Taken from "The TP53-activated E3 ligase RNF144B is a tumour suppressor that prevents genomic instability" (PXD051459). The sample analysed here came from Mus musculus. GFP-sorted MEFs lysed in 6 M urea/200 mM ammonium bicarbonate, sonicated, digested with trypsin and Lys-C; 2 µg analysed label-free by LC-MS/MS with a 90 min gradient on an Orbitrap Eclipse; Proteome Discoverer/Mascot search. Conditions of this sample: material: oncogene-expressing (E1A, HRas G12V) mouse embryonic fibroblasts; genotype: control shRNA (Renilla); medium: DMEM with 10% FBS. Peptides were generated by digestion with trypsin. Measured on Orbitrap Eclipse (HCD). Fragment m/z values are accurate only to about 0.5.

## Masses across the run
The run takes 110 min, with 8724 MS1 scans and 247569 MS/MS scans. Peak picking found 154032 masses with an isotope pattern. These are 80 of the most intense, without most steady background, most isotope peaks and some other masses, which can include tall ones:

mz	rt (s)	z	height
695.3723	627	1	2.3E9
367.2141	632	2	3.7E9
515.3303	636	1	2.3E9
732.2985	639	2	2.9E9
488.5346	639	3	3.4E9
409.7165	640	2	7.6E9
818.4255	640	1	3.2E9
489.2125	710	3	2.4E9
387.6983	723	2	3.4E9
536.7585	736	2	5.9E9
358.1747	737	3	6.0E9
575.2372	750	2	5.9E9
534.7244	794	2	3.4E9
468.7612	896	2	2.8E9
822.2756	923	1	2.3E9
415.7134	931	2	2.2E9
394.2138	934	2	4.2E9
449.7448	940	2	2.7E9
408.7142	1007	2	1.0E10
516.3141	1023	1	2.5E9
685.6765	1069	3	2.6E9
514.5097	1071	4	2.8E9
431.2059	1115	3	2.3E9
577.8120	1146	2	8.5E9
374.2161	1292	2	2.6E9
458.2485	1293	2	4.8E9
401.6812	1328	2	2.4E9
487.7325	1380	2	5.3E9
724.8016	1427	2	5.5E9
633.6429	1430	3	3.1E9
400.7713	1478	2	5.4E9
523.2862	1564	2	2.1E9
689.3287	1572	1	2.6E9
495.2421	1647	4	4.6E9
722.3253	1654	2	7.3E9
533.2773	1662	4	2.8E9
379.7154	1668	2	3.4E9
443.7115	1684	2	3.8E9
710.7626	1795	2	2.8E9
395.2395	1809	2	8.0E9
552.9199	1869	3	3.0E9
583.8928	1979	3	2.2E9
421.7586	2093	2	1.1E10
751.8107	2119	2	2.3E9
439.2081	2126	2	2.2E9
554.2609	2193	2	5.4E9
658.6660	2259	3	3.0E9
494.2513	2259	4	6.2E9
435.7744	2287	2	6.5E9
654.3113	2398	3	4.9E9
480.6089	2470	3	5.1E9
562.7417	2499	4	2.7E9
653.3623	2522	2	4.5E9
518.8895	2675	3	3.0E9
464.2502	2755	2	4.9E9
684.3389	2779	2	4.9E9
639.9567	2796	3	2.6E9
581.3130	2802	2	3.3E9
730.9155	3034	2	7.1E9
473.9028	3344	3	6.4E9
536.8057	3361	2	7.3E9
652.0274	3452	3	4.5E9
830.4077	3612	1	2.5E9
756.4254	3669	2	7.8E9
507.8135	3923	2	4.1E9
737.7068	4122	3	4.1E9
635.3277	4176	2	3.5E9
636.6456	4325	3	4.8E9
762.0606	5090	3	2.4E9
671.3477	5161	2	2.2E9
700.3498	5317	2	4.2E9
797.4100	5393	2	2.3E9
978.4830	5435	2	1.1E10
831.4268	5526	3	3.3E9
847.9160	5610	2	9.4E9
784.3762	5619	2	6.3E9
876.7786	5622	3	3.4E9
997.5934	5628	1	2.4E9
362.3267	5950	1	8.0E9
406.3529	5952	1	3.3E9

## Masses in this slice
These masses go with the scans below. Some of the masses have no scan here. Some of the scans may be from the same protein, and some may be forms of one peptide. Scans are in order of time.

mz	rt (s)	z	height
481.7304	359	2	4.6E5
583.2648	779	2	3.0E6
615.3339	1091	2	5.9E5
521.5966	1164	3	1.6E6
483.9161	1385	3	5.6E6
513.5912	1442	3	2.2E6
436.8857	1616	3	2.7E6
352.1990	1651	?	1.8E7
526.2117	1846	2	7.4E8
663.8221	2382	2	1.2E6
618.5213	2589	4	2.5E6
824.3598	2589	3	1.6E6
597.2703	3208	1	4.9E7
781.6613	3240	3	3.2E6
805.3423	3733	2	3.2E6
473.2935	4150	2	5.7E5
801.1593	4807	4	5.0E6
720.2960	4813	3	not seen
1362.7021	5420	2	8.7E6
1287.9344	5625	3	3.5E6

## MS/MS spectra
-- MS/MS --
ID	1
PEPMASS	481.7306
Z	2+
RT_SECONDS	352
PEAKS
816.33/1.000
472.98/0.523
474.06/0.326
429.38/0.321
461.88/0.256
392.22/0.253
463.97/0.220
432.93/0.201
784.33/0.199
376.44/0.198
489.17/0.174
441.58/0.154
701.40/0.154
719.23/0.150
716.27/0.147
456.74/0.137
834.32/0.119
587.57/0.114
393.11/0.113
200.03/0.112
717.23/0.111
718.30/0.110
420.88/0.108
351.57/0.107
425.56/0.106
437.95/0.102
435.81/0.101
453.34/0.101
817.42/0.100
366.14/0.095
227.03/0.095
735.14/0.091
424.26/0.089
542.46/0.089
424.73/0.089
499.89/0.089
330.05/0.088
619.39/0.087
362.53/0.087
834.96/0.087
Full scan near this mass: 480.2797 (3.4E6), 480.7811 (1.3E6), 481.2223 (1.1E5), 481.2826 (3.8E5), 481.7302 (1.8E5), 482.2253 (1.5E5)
Marked peaks:
ion	m/z
y5	489.17
y7	719.23
b7	701.40
b8	816.33
y8-H2O++	429.38
b2-NH3	227.03
p-H2O++	472.98
b8 iso1	817.42
Possible identities:
* SRDDLGGDK (0.99)
From: Cyclin-dependent kinase inhibitor 1 (Cdkn1a, P39689)

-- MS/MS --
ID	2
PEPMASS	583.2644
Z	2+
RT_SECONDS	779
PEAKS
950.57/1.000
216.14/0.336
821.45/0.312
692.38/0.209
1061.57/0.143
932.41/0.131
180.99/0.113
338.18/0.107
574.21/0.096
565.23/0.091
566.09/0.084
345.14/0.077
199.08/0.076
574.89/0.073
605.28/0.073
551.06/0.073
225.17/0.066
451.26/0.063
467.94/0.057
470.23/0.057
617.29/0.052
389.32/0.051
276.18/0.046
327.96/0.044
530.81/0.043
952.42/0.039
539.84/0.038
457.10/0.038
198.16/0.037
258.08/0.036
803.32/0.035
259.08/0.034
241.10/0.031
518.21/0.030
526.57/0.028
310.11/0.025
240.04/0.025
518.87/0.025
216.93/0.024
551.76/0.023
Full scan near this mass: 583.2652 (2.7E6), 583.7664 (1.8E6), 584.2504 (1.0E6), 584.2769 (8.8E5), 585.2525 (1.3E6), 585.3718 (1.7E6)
Marked peaks:
ion	m/z
y2	276.18
y3	389.32
y4	518.21
y5	605.28
y6	692.38
y7	821.45
y8	950.57
y9++	539.84
b2	216.14
b3	345.14
y7-H2O	803.32
y8-H2O	932.41
y9-NH3	1061.57
y9-H2O++	530.81
b2-H2O	198.16
b2-NH3	199.08
b4-NH3	457.10
p-H2O++	574.21
Possible identities:
* SQEESSELEK (0.99)
From: Centromere protein H (Cenph, Q9QYM8)

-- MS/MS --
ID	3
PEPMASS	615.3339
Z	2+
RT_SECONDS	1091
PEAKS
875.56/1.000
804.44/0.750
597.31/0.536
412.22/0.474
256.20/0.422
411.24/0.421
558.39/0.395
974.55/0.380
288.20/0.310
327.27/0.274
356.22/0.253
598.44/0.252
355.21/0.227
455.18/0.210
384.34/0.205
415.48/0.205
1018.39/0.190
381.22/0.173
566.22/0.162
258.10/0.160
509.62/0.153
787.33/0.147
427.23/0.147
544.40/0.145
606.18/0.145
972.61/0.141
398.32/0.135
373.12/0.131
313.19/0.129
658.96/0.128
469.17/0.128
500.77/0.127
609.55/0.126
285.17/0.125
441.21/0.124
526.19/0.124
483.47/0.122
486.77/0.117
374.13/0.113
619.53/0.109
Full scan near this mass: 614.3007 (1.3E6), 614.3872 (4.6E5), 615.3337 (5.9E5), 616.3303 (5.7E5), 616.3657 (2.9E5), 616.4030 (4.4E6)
Marked peaks:
ion	m/z
y8	804.44
y9	875.56
y10	974.55
b3	256.20
b4	355.21
b6	483.47
y3-H2O	285.17
a4	327.27
a5	398.32
Possible identities:
* GVVVAGQSQTGAR (0.90)
From: Ataxin-1-like (Atxn1l, P0C7T6)

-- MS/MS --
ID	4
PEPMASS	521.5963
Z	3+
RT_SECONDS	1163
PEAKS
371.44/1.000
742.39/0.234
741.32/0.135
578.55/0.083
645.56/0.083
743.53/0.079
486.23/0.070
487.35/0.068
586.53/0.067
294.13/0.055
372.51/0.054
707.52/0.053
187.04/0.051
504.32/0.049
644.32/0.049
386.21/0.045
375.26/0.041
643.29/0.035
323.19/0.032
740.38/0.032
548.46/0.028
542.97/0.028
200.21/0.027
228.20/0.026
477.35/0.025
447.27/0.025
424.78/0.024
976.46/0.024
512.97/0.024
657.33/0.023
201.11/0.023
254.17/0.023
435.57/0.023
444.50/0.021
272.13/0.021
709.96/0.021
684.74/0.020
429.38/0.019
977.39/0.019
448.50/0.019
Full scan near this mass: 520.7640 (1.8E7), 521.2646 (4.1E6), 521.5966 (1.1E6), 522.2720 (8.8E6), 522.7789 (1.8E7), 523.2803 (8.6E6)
Marked peaks:
ion	m/z
y2	272.13
y4	386.21
y6	586.53
y7	657.33
b9	976.46
b13++	645.56
y8-NH3	741.32
b9 iso1	977.39
Possible identities:
* GYRPENSTAVTGGPR at M+1 (0.70)
* TVAQSQQLETSSQR (0.15)
From: Activating signal cointegrator 1 complex subunit 2 (Ascc2, Q91WR3), if the peptide is right

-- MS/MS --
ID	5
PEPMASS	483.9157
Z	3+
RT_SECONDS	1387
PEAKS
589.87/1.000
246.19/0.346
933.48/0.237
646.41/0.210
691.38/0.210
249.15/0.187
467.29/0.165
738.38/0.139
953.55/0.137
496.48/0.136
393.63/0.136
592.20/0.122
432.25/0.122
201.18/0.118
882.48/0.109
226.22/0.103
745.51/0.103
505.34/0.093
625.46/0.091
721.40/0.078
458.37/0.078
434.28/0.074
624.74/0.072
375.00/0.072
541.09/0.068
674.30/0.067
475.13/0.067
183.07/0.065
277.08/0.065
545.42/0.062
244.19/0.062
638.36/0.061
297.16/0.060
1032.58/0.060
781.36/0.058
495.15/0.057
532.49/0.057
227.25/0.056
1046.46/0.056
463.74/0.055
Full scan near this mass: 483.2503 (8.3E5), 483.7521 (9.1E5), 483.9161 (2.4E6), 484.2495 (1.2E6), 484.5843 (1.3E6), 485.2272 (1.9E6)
Marked peaks:
ion	m/z
y2	246.19
y4	458.37
y6	674.30
y7	745.51
y8	882.48
y9	953.55
y11++	589.87
y11+++	393.63
y12++	646.41
y10-H2O++	532.49
a3	244.19
Possible identities:
* SALPQAHAESPDVK (0.99)
From: Spectrin beta chain, non-erythrocytic 1 (Sptbn1, Q62261)

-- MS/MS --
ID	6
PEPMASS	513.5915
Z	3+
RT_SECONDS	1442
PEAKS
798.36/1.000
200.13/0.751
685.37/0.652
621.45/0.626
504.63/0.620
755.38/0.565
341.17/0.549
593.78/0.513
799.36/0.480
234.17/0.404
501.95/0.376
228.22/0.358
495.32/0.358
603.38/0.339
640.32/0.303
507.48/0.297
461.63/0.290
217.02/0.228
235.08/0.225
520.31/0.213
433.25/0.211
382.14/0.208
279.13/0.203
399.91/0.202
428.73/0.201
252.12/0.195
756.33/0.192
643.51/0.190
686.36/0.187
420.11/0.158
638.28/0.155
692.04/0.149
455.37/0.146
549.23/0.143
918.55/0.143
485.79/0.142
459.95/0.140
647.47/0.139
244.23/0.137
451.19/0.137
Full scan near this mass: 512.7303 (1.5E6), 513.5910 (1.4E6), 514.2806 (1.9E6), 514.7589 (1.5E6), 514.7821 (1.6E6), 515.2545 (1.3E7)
Marked peaks:
ion	m/z
y2	244.23
y3	341.17
y4	455.37
y4++	228.22
y6	640.32
y7	755.38
y8	918.55
y8++	459.95
y12++	692.04
b3	433.25
b4	520.31
b5	621.45
y7 iso1	756.33
Possible identities:
* RYLSTYDGQNPPK (0.99)
From: NF-kappa-B-repressing factor (Nkrf, Q8BY02)

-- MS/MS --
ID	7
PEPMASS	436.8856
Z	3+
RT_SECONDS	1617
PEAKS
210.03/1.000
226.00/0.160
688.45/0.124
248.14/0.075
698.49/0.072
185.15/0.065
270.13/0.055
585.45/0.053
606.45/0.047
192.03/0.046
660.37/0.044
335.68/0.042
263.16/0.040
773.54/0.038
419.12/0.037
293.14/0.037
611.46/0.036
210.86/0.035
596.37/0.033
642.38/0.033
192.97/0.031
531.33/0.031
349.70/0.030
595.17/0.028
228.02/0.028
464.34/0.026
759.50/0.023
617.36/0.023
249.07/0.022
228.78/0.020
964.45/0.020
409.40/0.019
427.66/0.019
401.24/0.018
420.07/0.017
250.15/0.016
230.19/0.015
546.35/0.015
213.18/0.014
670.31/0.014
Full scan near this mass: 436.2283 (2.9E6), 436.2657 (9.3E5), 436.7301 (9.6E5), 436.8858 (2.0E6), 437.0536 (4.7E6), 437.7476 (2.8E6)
Marked peaks:
ion	m/z
y2	248.14
y4	464.34
y5	611.46
y10++	606.45
b2	185.15
b5	585.45
b6	698.49
b6++	349.70
b9++	531.33
Possible identities:
* PSRDELFTDTK (0.99)
From: Carnitine O-palmitoyltransferase 2, mitochondrial (Cpt2, P52825)

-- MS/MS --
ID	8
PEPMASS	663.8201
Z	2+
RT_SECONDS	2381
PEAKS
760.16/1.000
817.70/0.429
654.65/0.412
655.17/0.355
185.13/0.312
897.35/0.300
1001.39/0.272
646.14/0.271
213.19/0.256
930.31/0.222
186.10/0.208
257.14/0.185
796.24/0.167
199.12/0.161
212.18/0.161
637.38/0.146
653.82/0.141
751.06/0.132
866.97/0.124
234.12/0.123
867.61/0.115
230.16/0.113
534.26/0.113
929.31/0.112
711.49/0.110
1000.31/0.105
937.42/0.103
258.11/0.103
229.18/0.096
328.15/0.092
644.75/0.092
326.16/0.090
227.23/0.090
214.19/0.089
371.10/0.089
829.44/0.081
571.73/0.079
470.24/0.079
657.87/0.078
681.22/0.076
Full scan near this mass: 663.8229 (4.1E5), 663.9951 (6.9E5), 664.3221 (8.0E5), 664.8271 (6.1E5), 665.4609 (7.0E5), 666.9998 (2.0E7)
Marked peaks:
ion	m/z
y2	234.12
y3	371.10
y4	534.26
y5	681.22
y6	796.24
y7	897.35
b2	230.16
b6	646.14
b2-H2O	212.18
b2-NH3	213.19
p-H2O++	654.65
Possible identities:
* QTSLTDFYHSK (0.99)
From: Cyclin-dependent kinase inhibitor 1 (Cdkn1a, P39689)

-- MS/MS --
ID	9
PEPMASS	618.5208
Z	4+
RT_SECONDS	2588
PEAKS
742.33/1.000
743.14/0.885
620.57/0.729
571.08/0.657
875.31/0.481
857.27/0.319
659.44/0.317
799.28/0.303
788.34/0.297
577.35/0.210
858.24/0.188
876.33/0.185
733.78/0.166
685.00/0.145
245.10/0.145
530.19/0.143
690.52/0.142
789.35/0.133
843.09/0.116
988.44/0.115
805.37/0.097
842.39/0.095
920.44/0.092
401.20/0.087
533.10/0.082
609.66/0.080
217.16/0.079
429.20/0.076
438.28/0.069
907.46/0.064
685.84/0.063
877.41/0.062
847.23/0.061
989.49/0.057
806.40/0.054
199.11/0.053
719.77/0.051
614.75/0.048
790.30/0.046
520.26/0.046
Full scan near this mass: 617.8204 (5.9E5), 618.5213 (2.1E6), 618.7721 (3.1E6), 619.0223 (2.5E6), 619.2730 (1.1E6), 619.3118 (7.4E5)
Marked peaks:
ion	m/z
y4	520.26
y5	577.35
y6	690.52
y7	805.37
y8	920.44
y10++	571.08
y11++	620.57
y12++	685.00
y13++	742.33
y14++	799.28
y14+++	533.10
y15++	842.39
b3	401.20
b4	530.19
b5	659.44
b6	788.34
b7	875.31
b7++	438.28
b8	988.44
b7-H2O	857.27
b6 iso1	789.35
y7 iso1	806.40
b7-H2O iso1	858.24
b7 iso1	876.33
b8 iso1	989.49
Possible identities:
* REDEEESLN(+0.98)EVGYDDIGGC(+57.02)RK (0.90)
From: Transitional endoplasmic reticulum ATPase (Vcp, Q01853)

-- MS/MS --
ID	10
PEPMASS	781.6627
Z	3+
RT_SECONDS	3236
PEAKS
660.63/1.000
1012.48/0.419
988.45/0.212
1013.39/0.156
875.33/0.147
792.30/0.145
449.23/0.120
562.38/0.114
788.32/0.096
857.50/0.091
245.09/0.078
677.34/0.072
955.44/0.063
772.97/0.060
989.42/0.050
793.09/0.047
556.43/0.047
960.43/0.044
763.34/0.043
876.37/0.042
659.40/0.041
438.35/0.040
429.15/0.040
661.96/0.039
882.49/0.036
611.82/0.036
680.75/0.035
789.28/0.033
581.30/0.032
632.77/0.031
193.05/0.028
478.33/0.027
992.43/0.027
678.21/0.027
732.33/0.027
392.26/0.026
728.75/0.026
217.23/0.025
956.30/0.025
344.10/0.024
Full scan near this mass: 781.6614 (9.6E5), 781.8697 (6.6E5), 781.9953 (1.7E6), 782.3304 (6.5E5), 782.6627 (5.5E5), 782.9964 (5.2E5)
Against scan 9, this peptide measures about 128.09 Da lighter. Shared peaks include that scan's b6, b7, b7++ and b8. Moved by the same mass: scan 9's y4 to 392.26 (y3 here), y5 to 449.23 (y4 here), y6 to 562.38 (y5 here), y7 to 677.34 (y6 here), y8 to 792.30 (y7 here).
Marked peaks:
ion	m/z
y3	392.26
y4	449.23
y5	562.38
y6	677.34
y7	792.30
y8	955.44
y8++	478.33
y9	1012.48
y10++	556.43
b6	788.32
b7	875.33
b7++	438.35
b8	988.45
y11-H2O++	611.82
b7-H2O	857.50
a8	960.43
y6 iso1	678.21
b6 iso1	789.28
b7 iso1	876.37
y8 iso1	956.30
b8 iso1	989.42
y9 iso1	1013.39
Possible identities:
* REDEEESLN(+0.98)EVGYDDIGGC(+57.02)R (0.85)
From: Transitional endoplasmic reticulum ATPase (Vcp, Q01853)

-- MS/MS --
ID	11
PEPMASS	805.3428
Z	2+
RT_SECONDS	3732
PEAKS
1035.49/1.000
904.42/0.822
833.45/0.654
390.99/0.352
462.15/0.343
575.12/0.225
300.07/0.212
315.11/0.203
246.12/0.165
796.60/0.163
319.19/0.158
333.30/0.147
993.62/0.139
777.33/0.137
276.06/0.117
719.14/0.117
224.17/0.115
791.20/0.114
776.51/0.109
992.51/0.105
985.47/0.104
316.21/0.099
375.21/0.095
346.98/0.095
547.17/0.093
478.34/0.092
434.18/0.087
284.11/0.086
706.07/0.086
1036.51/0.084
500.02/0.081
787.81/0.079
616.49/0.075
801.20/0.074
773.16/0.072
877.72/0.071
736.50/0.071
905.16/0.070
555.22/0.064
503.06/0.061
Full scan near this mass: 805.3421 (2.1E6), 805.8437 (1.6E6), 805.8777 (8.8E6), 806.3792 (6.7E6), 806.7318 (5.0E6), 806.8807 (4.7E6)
Marked peaks:
ion	m/z
y2	246.12
y3	375.21
y5	616.49
y6	776.51
y7	833.45
y8	904.42
y9	1035.49
b2	276.06
b3	390.99
b4	462.15
b5	575.12
b7	777.33
a4	434.18
a5	547.17
p-H2O++	796.60
y9 iso1	1036.51
Possible identities:
* DC(+57.02)DALMAGC(+57.02)LQEAR (0.99)
From: Cyclin-dependent kinase inhibitor 1 (Cdkn1a, P39689)

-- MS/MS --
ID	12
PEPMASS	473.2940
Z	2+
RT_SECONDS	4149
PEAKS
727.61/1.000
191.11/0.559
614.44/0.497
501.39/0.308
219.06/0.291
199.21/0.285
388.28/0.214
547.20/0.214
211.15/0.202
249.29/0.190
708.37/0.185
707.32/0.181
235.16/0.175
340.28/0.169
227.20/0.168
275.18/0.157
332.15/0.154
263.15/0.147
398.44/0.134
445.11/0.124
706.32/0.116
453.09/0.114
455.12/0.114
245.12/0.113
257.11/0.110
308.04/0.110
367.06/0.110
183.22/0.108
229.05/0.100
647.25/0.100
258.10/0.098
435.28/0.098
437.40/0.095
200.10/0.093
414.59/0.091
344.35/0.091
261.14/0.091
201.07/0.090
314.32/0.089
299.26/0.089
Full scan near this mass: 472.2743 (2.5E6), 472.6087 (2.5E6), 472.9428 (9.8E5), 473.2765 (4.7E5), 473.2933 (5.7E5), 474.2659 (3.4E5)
Marked peaks:
ion	m/z
y2	275.18
y3	388.28
y4	501.39
y5	614.44
y6	727.61
b2	219.06
b3	332.15
a2	191.11
Possible identities:
* SMLLLLQK (0.99)
From: Focadhesin (Focad, A2AKG8)

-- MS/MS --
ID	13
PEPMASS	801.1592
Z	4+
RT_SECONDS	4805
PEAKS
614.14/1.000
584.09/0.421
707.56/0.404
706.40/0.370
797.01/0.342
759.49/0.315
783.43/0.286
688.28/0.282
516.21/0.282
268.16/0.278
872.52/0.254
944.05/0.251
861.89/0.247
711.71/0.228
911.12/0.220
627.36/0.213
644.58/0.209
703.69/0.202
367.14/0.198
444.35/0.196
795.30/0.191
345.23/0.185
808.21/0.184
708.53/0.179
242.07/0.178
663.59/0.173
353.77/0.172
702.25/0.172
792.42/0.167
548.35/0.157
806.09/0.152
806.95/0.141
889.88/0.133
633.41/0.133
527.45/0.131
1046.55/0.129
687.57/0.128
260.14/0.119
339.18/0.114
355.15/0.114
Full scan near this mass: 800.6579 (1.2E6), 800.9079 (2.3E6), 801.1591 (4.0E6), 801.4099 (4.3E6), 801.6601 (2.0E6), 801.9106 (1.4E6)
Marked peaks:
ion	m/z
y5	516.21
y6	644.58
y7	759.49
y8	872.52
y12++	614.14
y13++	663.59
b10++	548.35
b11++	584.09
b17++	889.88
y6-NH3	627.36
b6-H2O or b12++	633.41
Possible identities:
* INNAHTIGC(+57.02)NAVSWAPAVVPGSLIDQPSGQK (0.90)
From: Protein SEC13 homolog (Sec13, Q9D1M0)

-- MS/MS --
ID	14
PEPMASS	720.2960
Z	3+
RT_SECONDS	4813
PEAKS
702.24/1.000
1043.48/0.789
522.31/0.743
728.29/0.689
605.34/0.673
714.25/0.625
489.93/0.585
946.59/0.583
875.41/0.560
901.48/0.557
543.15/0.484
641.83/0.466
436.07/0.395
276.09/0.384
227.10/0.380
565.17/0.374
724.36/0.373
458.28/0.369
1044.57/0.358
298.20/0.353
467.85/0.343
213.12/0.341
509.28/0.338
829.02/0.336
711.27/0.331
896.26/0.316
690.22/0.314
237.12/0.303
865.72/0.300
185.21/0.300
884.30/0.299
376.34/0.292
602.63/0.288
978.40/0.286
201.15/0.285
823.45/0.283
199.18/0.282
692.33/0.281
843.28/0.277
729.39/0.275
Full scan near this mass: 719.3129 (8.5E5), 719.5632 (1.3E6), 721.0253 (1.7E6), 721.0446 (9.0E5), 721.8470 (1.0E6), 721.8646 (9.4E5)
Marked peaks:
ion	m/z
y3	436.07
y4	565.17
y5	728.29
y6	875.41
y7	946.59
y8	1043.48
y8++	522.31
b2	276.09
b6	724.36
y5 iso1	729.39
y8 iso1	1044.57
Possible identities:
* DC(+57.02)LTAYYNDPAFYEEC(+57.02)K (0.99)
From: COX assembly mitochondrial protein homolog (Cmc1, Q9CPZ8)

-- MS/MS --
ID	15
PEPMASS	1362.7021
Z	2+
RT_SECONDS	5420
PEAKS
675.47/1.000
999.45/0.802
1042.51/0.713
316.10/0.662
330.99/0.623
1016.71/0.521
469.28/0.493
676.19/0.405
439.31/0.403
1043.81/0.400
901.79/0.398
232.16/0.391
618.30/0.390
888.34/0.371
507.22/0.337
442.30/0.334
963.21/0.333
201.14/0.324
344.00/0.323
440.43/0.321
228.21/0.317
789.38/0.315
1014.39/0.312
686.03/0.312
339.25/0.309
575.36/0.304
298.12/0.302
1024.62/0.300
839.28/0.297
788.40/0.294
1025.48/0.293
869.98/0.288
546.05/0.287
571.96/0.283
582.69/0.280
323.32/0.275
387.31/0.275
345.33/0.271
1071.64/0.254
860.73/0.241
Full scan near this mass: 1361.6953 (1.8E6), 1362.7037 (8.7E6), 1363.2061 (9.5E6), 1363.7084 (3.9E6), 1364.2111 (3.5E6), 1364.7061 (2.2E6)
Marked peaks:
ion	m/z
y2	232.16
y3	345.33
y5	618.30
y6	675.47
y7	788.40
b2	201.14
b3	316.10
b4	387.31
b6	575.36
b10	1042.51
b3-H2O	298.12
b9-NH3	888.34
b10-H2O	1024.62
Possible identities:
* SLDASTQTTHELTIPNNLIGC(+57.02)IIGR (0.90)
From: Poly(rC)-binding protein 1 (Pcbp1, P60335)

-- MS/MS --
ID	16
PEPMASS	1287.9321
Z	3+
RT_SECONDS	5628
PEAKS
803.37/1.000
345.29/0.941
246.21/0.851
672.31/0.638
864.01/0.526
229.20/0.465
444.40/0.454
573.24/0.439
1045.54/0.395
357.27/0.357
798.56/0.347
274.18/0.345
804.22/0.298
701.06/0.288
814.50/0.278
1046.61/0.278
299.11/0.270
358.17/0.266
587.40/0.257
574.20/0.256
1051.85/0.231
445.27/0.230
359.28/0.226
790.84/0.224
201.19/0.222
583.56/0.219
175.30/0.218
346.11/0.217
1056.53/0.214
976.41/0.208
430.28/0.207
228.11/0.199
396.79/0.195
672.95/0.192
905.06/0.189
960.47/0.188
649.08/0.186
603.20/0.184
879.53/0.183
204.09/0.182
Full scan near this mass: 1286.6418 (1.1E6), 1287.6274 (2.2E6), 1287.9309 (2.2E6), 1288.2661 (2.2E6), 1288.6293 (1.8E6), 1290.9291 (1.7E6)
Marked peaks:
ion	m/z
y2	246.21
y3	345.29
y4	444.40
y5	573.24
y6	672.31
y9	1045.54
b2	229.20
b11++	649.08
b18++	1056.53
y2-H2O	228.11
a2	201.19
y9 iso1	1046.61
Possible identities:
* VEEEDDTEHVLALNMLC(+57.02)LTEGATDEC(+57.02)NVVEVVAR at M+2 (0.85)
From: Nucleoplasmin-3 (Npm3, Q9CPP0)

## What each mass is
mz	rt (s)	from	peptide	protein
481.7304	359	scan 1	SRDDLGGDK	Cdkn1a
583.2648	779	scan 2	SQEESSELEK	Cenph
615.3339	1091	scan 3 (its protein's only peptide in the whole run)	GVVVAGQSQTGAR	Atxn1l (rests on one peptide)
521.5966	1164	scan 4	GYRPENSTAVTGGPR at M+1 (uncertain)	Ascc2, if the peptide is right
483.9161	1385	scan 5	SALPQAHAESPDVK	Sptbn1
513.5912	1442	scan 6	RYLSTYDGQNPPK	Nkrf
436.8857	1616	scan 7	PSRDELFTDTK	Cpt2
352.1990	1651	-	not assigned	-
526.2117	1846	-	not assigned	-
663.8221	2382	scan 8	QTSLTDFYHSK	Cdkn1a
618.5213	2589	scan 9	REDEEESLN(+0.98)EVGYDDIGGC(+57.02)RK	Vcp
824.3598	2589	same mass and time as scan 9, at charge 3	REDEEESLN(+0.98)EVGYDDIGGC(+57.02)RK	Vcp
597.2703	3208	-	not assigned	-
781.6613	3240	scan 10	REDEEESLN(+0.98)EVGYDDIGGC(+57.02)R	Vcp
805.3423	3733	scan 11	DC(+57.02)DALMAGC(+57.02)LQEAR	Cdkn1a
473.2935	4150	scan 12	SMLLLLQK	Focad
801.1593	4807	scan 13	INNAHTIGC(+57.02)NAVSWAPAVVPGSLIDQPSGQK	Sec13
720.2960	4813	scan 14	DC(+57.02)LTAYYNDPAFYEEC(+57.02)K	Cmc1
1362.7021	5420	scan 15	SLDASTQTTHELTIPNNLIGC(+57.02)IIGR	Pcbp1
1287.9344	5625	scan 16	VEEEDDTEHVLALNMLC(+57.02)LTEGATDEC(+57.02)NVVEVVAR at M+2	Npm3

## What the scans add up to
- Scans 1, 8 and 11: 3 peptides of Cyclin-dependent kinase inhibitor 1 (Cdkn1a, P39689). These scans cover residues 32-45, 83-91 and 139-149 of its 159 residues.
- Scans 9 and 10: 2 peptides of Transitional endoplasmic reticulum ATPase (Vcp, Q01853). These scans cover residues 191-211 of its 806 residues.